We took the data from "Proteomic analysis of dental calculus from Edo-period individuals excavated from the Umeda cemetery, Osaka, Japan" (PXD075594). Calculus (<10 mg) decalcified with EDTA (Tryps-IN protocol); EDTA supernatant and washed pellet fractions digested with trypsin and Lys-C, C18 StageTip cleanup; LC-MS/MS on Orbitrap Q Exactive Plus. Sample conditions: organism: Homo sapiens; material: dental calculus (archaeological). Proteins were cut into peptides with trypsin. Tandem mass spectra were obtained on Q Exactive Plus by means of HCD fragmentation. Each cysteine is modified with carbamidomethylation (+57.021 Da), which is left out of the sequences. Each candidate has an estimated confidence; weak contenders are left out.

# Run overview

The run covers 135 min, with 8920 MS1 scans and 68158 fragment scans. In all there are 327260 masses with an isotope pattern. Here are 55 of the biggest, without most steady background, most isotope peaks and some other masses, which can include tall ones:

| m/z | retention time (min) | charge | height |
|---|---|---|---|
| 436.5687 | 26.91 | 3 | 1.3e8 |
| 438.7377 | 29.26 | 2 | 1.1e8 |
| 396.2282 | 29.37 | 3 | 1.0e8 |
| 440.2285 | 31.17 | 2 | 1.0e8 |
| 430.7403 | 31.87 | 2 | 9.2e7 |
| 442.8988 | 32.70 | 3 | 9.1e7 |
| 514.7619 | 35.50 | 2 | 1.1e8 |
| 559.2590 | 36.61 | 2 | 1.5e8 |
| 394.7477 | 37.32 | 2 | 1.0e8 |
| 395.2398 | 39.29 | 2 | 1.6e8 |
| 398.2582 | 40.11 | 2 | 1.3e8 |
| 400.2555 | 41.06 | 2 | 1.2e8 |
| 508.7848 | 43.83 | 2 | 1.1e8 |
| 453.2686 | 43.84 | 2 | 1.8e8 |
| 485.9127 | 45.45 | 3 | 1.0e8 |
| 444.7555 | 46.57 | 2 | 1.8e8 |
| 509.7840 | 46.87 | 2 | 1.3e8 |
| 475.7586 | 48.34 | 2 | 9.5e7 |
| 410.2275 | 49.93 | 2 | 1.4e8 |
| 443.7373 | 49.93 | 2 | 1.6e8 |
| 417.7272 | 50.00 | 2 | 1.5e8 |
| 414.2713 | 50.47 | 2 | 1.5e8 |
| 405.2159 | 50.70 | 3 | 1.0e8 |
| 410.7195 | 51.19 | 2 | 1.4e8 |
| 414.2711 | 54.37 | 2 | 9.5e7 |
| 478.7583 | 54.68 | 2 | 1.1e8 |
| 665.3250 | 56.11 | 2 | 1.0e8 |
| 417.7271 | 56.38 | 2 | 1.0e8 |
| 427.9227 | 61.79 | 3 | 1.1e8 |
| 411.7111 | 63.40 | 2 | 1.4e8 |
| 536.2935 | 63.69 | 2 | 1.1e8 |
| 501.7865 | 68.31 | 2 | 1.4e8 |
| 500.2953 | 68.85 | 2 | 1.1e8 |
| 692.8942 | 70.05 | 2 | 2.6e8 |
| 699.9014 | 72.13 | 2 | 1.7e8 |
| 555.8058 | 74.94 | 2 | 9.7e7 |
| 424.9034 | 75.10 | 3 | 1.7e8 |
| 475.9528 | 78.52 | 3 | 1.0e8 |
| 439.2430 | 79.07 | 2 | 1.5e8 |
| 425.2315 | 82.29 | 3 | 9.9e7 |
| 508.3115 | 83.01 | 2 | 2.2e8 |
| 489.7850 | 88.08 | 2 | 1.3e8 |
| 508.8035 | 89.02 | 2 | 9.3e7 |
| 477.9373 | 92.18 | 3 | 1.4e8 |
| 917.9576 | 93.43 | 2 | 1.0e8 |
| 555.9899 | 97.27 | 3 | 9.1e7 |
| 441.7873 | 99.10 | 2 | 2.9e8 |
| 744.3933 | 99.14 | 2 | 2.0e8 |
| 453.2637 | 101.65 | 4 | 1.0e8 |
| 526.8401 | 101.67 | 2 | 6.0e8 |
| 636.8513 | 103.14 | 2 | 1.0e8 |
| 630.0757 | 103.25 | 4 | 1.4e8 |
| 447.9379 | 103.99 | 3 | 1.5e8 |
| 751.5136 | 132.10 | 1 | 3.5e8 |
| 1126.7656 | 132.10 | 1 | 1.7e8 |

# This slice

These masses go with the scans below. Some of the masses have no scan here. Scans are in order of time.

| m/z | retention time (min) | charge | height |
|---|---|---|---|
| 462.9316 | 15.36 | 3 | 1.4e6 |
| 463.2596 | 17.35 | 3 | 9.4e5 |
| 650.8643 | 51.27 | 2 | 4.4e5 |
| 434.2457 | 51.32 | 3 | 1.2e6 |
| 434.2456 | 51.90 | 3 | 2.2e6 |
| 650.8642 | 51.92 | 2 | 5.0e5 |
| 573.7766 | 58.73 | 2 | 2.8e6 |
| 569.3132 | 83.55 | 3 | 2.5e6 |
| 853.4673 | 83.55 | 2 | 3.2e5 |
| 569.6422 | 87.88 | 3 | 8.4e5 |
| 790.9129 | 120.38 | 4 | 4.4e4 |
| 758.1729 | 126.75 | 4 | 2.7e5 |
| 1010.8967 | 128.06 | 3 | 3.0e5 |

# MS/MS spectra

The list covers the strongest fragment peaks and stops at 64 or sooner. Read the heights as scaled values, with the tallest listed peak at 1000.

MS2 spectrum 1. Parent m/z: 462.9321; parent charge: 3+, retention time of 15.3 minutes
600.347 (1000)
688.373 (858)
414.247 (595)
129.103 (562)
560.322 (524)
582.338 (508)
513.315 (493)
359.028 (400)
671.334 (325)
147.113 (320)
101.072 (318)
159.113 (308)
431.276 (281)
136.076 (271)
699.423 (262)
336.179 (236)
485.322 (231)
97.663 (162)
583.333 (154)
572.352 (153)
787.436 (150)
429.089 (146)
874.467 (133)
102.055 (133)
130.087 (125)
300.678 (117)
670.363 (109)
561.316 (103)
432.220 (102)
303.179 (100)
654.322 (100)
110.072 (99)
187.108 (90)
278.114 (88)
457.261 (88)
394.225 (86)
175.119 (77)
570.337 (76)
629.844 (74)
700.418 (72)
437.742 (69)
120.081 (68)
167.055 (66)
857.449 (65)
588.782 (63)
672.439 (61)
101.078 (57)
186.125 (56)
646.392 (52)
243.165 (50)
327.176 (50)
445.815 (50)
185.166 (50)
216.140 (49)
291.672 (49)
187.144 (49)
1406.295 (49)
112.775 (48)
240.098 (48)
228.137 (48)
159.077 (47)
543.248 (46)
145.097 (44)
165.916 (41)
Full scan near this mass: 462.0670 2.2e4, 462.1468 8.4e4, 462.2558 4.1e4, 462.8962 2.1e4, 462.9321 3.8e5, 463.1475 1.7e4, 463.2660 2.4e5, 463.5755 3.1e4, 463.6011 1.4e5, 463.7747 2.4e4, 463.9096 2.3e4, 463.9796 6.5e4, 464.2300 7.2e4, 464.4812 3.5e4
Likeliest peptide: RVTGVSVQEQRK [99%]
Assignments: 147.113 (y1) | 431.276 (y3) | 216.140 (y3(2+)) | 560.322 (y4) | 688.373 (y5) | 787.436 (y6) | 394.225 (y6(2+)) | 874.467 (y7) | 437.742 (y7(2+)) | 414.247 (b4) | 513.315 (b5) | 600.347 (b6) | 300.678 (b6(2+)) | 699.423 (b7) | 129.103 (y1-H2O) | 130.087 (y1-NH3) | 670.363 (y5-H2O) | 336.179 (y5-NH3(2+)) | 857.449 (y7-NH3) | 582.338 (b6-H2O) | 291.672 (b6-H2O(2+)) | 485.322 (a5) | 572.352 (a6) | 457.261 (precursor-NH3(3+)) | 159.077 (TG internal) | 159.113 (VS-CO internal) | 187.108 (VS internal) | 228.137 (VQ internal) | 101.072 (Q immonium) | 102.055 (E immonium)

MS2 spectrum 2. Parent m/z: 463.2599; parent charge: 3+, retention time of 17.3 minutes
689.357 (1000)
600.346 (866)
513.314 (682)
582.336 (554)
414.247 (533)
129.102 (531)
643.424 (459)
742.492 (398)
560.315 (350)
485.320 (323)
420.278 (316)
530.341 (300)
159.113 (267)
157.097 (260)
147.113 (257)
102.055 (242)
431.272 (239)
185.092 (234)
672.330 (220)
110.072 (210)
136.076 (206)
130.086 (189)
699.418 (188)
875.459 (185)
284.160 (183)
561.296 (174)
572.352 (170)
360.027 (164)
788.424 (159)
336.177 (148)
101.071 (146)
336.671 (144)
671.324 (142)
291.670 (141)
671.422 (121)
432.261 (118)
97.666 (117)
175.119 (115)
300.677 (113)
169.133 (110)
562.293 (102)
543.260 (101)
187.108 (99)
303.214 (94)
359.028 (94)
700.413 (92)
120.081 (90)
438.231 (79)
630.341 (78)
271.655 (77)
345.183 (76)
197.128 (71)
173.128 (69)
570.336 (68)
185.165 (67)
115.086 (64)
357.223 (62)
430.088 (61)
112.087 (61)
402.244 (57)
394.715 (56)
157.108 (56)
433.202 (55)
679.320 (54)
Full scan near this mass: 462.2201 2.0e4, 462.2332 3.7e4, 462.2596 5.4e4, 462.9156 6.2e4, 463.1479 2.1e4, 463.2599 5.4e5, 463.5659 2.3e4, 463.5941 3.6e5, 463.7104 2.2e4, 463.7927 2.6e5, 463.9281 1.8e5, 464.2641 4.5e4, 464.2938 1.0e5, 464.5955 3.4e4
Against scan 1, the neutral mass is about 0.98 Da heavier. Recurring here: that scan's b4, b5, b6, b6(2+), b7 and y1. Moved by the same mass, divided by the ion's charge: scan 1's y3 to 432.261, y4 to 561.296, y5 to 689.357, y6 to 788.424, y6(2+) to 394.715.
Likeliest peptide: RVTGVSVQEQ(deam)RK [60%]; or RVTGVSVQ(deam)EQRK [30%]
Localization is not certain.
Assignments under the best match: 147.113 (y1) | 303.214 (y2) | 432.261 (y3) | 561.296 (y4) | 689.357 (y5) | 345.183 (y5(2+)) | 788.424 (y6) | 394.715 (y6(2+)) | 875.459 (y7) | 438.231 (y7(2+)) | 357.223 (b3) | 414.247 (b4) | 513.314 (b5) | 600.346 (b6) | 300.677 (b6(2+)) | 699.418 (b7) | 129.102 (y1-H2O) | 130.086 (y1-NH3) | 672.330 (y5-NH3) | 336.177 (y5-H2O(2+)) | 336.671 (y5-NH3(2+)) | 120.081 (b2-NH3(2+)) | 582.336 (b6-H2O) | 291.670 (b6-H2O(2+)) | 485.320 (a5) | 572.352 (a6) | 671.422 (a7) | 157.097 (GV internal) | 159.113 (VS-CO internal) | 187.108 (VS internal) | 101.071 (Q immonium) | 102.055 (E immonium) | 112.087 (R-NH3 immonium)

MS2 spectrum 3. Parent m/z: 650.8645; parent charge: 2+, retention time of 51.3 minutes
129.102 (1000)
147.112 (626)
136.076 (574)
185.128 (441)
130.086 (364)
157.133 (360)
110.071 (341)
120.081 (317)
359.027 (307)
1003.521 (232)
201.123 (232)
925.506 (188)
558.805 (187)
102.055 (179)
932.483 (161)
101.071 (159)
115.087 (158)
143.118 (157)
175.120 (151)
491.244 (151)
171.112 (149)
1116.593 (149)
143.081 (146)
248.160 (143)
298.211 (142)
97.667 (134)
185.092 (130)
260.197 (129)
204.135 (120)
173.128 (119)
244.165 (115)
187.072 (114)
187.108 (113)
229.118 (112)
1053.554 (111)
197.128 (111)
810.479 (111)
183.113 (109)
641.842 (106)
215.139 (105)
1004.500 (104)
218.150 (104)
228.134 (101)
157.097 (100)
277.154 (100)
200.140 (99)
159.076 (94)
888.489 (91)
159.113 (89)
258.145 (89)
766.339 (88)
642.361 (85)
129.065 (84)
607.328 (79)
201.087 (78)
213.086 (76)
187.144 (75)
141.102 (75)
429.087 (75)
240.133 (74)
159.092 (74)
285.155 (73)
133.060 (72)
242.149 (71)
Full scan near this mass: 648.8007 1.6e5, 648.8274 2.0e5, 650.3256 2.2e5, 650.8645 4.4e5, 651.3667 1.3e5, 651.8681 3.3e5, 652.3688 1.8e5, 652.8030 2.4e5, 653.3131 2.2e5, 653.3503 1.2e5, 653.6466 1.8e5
Likeliest peptide: ALLAGLRDDQTK [99%]
Assignments: 147.112 (y1) | 248.160 (y2) | 491.244 (y4) | 932.483 (y8) | 1003.521 (y9) | 1116.593 (y10) | 558.805 (y10(2+)) | 185.128 (b2) | 298.211 (b3) | 810.479 (b8) | 925.506 (b9) | 1053.554 (b10) | 129.102 (y1-H2O) | 130.086 (y1-NH3) | 157.133 (a2) | 642.361 (precursor-NH3(2+)) | 242.149 (LAG internal) | 101.071 (Q immonium)

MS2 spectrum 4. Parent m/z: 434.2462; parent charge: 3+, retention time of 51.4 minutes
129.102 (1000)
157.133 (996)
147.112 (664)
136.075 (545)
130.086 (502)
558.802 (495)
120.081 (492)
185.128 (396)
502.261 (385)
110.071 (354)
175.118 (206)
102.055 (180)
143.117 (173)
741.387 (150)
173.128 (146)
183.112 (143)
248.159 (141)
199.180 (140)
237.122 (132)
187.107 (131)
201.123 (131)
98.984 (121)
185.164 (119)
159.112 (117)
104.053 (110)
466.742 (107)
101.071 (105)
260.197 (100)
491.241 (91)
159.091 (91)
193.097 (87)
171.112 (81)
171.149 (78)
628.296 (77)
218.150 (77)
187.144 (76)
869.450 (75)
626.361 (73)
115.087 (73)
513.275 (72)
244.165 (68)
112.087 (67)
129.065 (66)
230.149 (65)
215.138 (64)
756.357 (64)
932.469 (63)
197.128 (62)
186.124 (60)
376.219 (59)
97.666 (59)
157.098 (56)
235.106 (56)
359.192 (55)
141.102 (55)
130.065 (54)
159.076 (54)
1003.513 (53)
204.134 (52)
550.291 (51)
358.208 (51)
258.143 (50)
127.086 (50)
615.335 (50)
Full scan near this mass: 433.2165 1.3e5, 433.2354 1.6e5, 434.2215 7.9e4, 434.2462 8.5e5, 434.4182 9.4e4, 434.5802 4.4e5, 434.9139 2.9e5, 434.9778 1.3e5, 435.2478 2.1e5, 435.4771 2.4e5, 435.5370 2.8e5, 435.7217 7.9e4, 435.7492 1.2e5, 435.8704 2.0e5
The same neutral mass as scan 3, at another charge and at about the same time. Recurring here: scan 3's b2, y1, y2, y4, y8, y9 and y10(2+).
Likeliest peptide: ALLAGLRDDQTK [99%]
Assignments: 147.112 (y1) | 248.159 (y2) | 376.219 (y3) | 491.241 (y4) | 932.469 (y8) | 466.742 (y8(2+)) | 1003.513 (y9) | 502.261 (y9(2+)) | 558.802 (y10(2+)) | 185.128 (b2) | 129.102 (y1-H2O) | 130.086 (y1-NH3) | 230.149 (y2-H2O) | 358.208 (y3-H2O) | 359.192 (y3-NH3) | 237.122 (y4-H2O(2+)) | 550.291 (y10-NH3(2+)) | 157.133 (a2) | 129.065 (AG internal) | 143.117 (GL-CO internal) | 171.112 (GL internal) | 101.071 (Q immonium) | 112.087 (R-NH3 immonium)

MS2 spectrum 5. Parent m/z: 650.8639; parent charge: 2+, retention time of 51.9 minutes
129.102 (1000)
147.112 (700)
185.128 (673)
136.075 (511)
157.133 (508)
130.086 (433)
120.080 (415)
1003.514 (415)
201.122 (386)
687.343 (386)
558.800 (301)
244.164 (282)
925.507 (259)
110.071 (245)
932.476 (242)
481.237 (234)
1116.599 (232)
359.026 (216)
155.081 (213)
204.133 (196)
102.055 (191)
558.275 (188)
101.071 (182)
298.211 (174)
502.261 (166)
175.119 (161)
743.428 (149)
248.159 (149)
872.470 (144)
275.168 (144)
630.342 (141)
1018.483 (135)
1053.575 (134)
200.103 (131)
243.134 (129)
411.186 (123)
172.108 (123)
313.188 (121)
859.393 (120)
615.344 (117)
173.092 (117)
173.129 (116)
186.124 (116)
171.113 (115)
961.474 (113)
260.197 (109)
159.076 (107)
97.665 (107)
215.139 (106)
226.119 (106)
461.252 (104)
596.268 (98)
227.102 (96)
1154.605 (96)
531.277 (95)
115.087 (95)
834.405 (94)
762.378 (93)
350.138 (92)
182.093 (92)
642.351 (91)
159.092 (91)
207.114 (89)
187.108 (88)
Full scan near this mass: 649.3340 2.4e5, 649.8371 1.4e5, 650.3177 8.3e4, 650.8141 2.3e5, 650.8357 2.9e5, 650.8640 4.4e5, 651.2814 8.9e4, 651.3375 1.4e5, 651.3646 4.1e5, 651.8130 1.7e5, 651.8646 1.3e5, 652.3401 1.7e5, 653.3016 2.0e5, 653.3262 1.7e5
Same precursor as scan 3. Shared peaks include that scan's b3, b9, y1, y2, y8, y9, y10 and y10(2+).
Likeliest peptide: ALLAGLRDDQTK [99%]
Assignments: 147.112 (y1) | 248.159 (y2) | 762.378 (y6) | 932.476 (y8) | 1003.514 (y9) | 502.261 (y9(2+)) | 1116.599 (y10) | 558.800 (y10(2+)) | 615.344 (y11(2+)) | 185.128 (b2) | 298.211 (b3) | 925.507 (b9) | 1154.605 (b11) | 129.102 (y1-H2O) | 130.086 (y1-NH3) | 157.133 (a2) | 642.351 (precursor-NH3(2+)) | 101.071 (Q immonium)

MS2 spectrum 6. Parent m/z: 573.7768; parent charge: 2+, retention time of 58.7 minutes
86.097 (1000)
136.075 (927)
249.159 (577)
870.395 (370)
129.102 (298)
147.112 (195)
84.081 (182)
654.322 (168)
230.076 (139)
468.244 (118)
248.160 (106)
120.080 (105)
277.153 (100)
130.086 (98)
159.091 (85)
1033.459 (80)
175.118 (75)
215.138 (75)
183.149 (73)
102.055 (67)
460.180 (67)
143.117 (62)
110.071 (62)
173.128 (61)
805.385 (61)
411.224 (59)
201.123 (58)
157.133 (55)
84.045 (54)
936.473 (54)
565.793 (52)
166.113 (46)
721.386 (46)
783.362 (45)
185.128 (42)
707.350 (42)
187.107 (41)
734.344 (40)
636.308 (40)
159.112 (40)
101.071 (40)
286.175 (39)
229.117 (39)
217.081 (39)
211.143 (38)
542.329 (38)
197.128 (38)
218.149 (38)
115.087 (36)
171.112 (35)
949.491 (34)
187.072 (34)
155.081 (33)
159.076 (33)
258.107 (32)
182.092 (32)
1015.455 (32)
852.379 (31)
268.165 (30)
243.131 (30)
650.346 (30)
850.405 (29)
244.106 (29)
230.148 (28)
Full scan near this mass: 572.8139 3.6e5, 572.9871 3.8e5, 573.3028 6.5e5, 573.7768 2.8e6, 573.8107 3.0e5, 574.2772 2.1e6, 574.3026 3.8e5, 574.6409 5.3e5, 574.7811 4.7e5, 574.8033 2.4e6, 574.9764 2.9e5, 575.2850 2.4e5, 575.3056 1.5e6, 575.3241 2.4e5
Likeliest peptide: LYSEWGYTK [99%]
Assignments: 147.112 (y1) | 248.160 (y2) | 411.224 (y3) | 468.244 (y4) | 654.322 (y5) | 783.362 (y6) | 870.395 (y7) | 1033.459 (y8) | 277.153 (b2) | 129.102 (y1-H2O) | 130.086 (y1-NH3) | 230.148 (y2-H2O) | 636.308 (y5-H2O) | 852.379 (y7-H2O) | 1015.455 (y8-H2O) | 249.159 (a2) | 217.081 (SE internal) | 244.106 (WG internal) | 460.180 (SEWG internal) | 84.045 (E-H2O immonium) | 84.081 (K-NH3 immonium) | 86.097 (L/I immonium) | 102.055 (E immonium) | 136.075 (Y immonium) | 159.091 (W immonium)

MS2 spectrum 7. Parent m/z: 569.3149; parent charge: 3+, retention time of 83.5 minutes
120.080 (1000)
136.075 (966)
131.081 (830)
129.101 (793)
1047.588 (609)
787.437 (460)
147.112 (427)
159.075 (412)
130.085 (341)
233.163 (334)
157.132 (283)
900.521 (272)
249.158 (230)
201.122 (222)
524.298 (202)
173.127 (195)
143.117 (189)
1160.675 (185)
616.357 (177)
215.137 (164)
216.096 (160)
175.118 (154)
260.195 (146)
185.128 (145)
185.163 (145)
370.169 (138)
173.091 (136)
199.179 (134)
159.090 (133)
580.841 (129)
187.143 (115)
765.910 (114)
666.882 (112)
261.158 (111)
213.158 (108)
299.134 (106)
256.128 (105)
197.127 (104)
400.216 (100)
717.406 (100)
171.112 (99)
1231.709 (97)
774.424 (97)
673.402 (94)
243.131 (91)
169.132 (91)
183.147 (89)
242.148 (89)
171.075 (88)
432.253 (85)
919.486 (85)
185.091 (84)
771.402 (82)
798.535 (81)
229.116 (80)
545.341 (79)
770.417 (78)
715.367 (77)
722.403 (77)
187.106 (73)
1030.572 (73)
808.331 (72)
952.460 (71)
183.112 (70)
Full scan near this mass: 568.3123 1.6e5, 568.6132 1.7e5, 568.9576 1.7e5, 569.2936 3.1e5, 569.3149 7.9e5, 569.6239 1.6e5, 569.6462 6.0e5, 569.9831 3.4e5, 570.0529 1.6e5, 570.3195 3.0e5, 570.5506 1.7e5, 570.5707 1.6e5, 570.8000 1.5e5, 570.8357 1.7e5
Likeliest peptide: SANTTAIFINQLREK [99%]
Assignments: 147.112 (y1) | 432.253 (y3) | 545.341 (y4) | 673.402 (y5) | 787.437 (y6) | 900.521 (y7) | 1047.588 (y8) | 524.298 (y8(2+)) | 1160.675 (y9) | 580.841 (y9(2+)) | 1231.709 (y10) | 616.357 (y10(2+)) | 666.882 (y11(2+)) | 717.406 (y12(2+)) | 774.424 (y13(2+)) | 159.075 (b2) | 919.486 (b9) | 129.101 (y1-H2O) | 130.085 (y1-NH3) | 770.417 (y6-NH3) | 1030.572 (y8-NH3) | 765.910 (y13-NH3(2+)) | 771.402 (b14-H2O(2+)) | 131.081 (a2) | 157.132 (AI-CO internal) | 173.091 (TA internal) | 185.128 (AI internal) | 216.096 (NT internal) | 233.163 (IF-CO internal) | 242.148 (QL internal) | 261.158 (IF internal) | 120.080 (F immonium)

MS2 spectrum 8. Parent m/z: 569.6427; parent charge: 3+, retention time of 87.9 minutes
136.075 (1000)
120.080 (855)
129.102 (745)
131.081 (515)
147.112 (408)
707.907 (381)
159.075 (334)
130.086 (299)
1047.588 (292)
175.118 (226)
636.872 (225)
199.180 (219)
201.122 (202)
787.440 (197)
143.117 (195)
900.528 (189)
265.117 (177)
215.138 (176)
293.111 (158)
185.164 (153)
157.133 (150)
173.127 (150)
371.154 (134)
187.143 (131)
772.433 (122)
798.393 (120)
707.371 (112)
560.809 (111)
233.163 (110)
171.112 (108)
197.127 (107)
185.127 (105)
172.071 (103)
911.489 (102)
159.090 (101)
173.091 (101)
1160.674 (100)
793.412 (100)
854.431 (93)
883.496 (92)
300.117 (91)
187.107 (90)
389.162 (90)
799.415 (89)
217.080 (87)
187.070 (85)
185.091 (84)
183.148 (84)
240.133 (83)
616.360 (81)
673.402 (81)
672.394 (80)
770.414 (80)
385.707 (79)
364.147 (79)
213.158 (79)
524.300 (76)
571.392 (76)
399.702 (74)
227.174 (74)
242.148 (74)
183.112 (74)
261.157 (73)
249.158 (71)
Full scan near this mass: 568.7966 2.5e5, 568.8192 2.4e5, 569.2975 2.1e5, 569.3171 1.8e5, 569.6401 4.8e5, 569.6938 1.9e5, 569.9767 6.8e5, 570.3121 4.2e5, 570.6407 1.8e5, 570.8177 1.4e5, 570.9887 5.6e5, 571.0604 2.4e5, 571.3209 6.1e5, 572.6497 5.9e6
Against scan 7, the neutral mass is about 0.98 Da heavier. The peaks in common include that scan's y1, y5, y6, y7, y8, y8(2+), y9 and y10(2+).
Likeliest peptide: SAN(deam)TTAIFINQLREK [70%]; or SANTTAIFINQLREK at M+1 [20%]
The extra dalton could be deamidation or an isotope peak.
Assignments under the best match: 147.112 (y1) | 673.402 (y5) | 787.440 (y6) | 900.528 (y7) | 1047.588 (y8) | 524.300 (y8(2+)) | 1160.674 (y9) | 616.360 (y10(2+)) | 159.075 (b2) | 129.102 (y1-H2O) | 130.086 (y1-NH3) | 770.414 (y6-NH3) | 385.707 (y6-NH3(2+)) | 883.496 (y7-NH3) | 707.371 (b13-H2O(2+)) | 131.081 (a2) | 389.162 (AN(deam)TT internal) | 120.080 (F immonium)

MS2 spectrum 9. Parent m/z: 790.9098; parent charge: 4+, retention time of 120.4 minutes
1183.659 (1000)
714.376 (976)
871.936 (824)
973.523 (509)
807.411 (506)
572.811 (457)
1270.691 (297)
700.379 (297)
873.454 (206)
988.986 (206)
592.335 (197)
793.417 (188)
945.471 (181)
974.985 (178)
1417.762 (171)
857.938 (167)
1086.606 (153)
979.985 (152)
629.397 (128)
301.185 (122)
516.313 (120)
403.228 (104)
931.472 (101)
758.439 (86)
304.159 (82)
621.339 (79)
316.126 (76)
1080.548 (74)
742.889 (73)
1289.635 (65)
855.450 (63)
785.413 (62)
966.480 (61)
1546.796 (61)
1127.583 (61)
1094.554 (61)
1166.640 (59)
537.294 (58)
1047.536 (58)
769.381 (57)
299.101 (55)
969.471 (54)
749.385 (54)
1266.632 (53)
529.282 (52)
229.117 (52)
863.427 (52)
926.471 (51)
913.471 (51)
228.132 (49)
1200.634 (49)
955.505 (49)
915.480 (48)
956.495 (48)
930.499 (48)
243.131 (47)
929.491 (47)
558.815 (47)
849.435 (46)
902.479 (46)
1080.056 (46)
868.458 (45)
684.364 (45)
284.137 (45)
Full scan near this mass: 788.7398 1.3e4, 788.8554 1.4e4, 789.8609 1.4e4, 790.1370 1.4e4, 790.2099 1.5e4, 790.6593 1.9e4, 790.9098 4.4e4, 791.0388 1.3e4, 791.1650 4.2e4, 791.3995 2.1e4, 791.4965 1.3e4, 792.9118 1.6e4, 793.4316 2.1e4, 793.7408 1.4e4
Likeliest peptide: RSGTRPVGYVAPWWEFSPITNELLVER at M+1 [90%]
Assignments: 304.159 (y2) | 403.228 (y3) | 516.313 (y4) | 629.397 (y5) | 758.439 (y6) | 973.523 (y8) | 1086.606 (y9) | 1183.659 (y10) | 592.335 (y10(2+)) | 1270.691 (y11) | 1417.762 (y12) | 1546.796 (y13) | 537.294 (b10(2+)) | 572.811 (b11(2+)) | 621.339 (b12(2+)) | 714.376 (b13(2+)) | 807.411 (b14(2+)) | 871.936 (b15(2+)) | 945.471 (b16(2+)) | 988.986 (b17(2+)) | 855.450 (y7-NH3) | 955.505 (y8-H2O) | 1166.640 (y10-NH3) | 700.379 (y12-H2O(2+)) | 857.938 (y14-H2O(2+)) | 284.137 (b3-NH3) | 956.495 (b9-H2O) | 1127.583 (b11-NH3) | 863.427 (b15-NH3(2+)) | 979.985 (b17-H2O(2+)) | 229.117 (VE internal) | 243.131 (EL internal) | 316.126 (WE internal)

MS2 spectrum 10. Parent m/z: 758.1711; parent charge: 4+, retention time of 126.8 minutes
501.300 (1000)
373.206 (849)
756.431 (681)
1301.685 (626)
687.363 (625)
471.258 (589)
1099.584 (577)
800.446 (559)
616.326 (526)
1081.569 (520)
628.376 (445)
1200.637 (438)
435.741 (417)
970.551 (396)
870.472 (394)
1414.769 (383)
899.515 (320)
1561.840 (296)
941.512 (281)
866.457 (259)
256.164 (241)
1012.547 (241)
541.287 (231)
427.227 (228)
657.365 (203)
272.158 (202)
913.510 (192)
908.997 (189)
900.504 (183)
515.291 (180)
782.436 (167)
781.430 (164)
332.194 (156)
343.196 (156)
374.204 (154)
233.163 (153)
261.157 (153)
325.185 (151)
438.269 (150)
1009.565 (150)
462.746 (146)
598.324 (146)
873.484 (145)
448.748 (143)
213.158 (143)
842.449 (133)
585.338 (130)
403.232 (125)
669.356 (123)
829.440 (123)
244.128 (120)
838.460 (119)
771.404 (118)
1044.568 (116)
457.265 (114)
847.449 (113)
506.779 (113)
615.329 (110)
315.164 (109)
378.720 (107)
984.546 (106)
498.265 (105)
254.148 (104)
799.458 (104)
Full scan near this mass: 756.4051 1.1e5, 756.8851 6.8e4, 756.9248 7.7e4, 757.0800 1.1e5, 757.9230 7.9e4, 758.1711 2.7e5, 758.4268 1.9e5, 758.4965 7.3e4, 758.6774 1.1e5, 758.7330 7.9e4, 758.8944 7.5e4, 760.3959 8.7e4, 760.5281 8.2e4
Likeliest peptide: VTRSALQNAASIAALFLTTEAVIADKPEK at M+1 [98%]
Assignments: 373.206 (y3) | 501.300 (y4) | 616.326 (y5) | 687.363 (y6) | 800.446 (y7) | 899.515 (y8) | 970.551 (y9) | 1200.637 (y11) | 1301.685 (y12) | 1414.769 (y13) | 1561.840 (y14) | 781.430 (y14(2+)) | 873.484 (y16(2+)) | 908.997 (y17(2+)) | 1044.568 (y20(2+)) | 515.291 (b5) | 628.376 (b6) | 756.431 (b7) | 378.720 (b7(2+)) | 870.472 (b8) | 435.741 (b8(2+)) | 941.512 (b9) | 471.258 (b9(2+)) | 1012.547 (b10) | 506.779 (b10(2+)) | 1099.584 (b11) | 669.356 (y6-H2O) | 782.436 (y7-H2O) | 427.227 (b4-NH3) | 498.265 (b5-NH3) | 462.746 (b9-NH3(2+)) | 1081.569 (b11-H2O) | 541.287 (b11-H2O(2+)) | 913.510 (a9) | 984.546 (a10) | 213.158 (VI internal) | 233.163 (LF-CO internal) | 244.128 (DK internal) | 254.148 (SAL-H2O internal) | 256.164 (IAA internal) | 261.157 (LF internal) | 272.158 (SAL internal) | 315.164 (ADK internal) | 332.194 (ALF internal) | 343.196 (AASI internal) | 403.232 (AALF internal)

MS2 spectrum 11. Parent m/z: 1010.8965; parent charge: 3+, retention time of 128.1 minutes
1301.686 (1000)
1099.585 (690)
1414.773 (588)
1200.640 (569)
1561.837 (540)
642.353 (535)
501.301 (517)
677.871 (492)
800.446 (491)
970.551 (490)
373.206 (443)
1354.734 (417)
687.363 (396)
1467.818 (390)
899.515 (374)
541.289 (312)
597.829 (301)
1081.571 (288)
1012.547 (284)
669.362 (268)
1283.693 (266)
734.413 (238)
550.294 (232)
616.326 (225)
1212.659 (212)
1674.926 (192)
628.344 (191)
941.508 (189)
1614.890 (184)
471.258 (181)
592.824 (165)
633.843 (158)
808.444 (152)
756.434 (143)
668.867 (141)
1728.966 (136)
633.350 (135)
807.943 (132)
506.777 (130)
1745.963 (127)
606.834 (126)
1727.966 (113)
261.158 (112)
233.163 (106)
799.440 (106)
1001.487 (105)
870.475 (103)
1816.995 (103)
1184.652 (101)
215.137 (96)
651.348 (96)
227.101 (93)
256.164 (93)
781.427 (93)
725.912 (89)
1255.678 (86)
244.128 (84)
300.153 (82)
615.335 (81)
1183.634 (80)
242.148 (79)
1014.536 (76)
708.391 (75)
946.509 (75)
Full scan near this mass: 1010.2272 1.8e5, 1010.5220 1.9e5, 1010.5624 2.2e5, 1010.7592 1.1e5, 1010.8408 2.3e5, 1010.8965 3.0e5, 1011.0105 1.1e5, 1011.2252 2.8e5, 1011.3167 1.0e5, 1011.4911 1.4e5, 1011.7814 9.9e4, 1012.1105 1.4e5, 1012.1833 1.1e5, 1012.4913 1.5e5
Likeliest peptide: VTRSALQNAASIAALFLTTEAVIADKPEK at M+2 [98%]
Assignments: 373.206 (y3) | 501.301 (y4) | 616.326 (y5) | 687.363 (y6) | 800.446 (y7) | 899.515 (y8) | 970.551 (y9) | 1200.640 (y11) | 1301.686 (y12) | 651.348 (y12(2+)) | 1414.773 (y13) | 1561.837 (y14) | 781.427 (y14(2+)) | 1674.926 (y15) | 1745.963 (y16) | 1816.995 (y17) | 756.434 (b7) | 870.475 (b8) | 941.508 (b9) | 471.258 (b9(2+)) | 1012.547 (b10) | 506.777 (b10(2+)) | 1099.585 (b11) | 550.294 (b11(2+)) | 1212.659 (b12) | 606.834 (b12(2+)) | 1283.693 (b13) | 642.353 (b13(2+)) | 1354.734 (b14) | 677.871 (b14(2+)) | 1467.818 (b15) | 734.413 (b15(2+)) | 1614.890 (b16) | 807.943 (b16(2+)) | 1727.966 (b17) | 242.148 (y4-H2O(2+)) | 300.153 (y5-NH3(2+)) | 1081.571 (b11-H2O) | 541.289 (b11-H2O(2+)) | 597.829 (b12-H2O(2+)) | 633.350 (b13-H2O(2+)) | 633.843 (b13-NH3(2+)) | 668.867 (b14-H2O(2+)) | 799.440 (b16-NH3(2+)) | 1255.678 (b25-H2O(2+)) | 215.137 (LT internal) | 227.101 (PE internal) | 233.163 (LF-CO internal) | 244.128 (DK internal) | 256.164 (IAA internal) | 261.158 (LF internal) | 808.444 (b16(2+) isotope) | 1728.966 (b17 isotope)

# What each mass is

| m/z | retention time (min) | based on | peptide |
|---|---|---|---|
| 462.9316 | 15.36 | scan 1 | RVTGVSVQEQRK |
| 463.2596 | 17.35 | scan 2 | RVTGVSVQEQ(deam)RK (site uncertain) |
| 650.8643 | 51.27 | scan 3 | ALLAGLRDDQTK |
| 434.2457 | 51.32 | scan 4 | ALLAGLRDDQTK |
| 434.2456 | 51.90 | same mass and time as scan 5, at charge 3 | ALLAGLRDDQTK |
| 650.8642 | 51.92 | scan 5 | ALLAGLRDDQTK |
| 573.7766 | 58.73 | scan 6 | LYSEWGYTK |
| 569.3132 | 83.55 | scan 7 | SANTTAIFINQLREK |
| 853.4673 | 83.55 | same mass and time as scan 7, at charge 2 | SANTTAIFINQLREK |
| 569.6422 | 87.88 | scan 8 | SAN(deam)TTAIFINQLREK (uncertain) |
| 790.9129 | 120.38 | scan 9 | RSGTRPVGYVAPWWEFSPITNELLVER at M+1 |
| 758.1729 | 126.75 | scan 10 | VTRSALQNAASIAALFLTTEAVIADKPEK at M+1 |
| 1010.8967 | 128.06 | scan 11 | VTRSALQNAASIAALFLTTEAVIADKPEK at M+2 |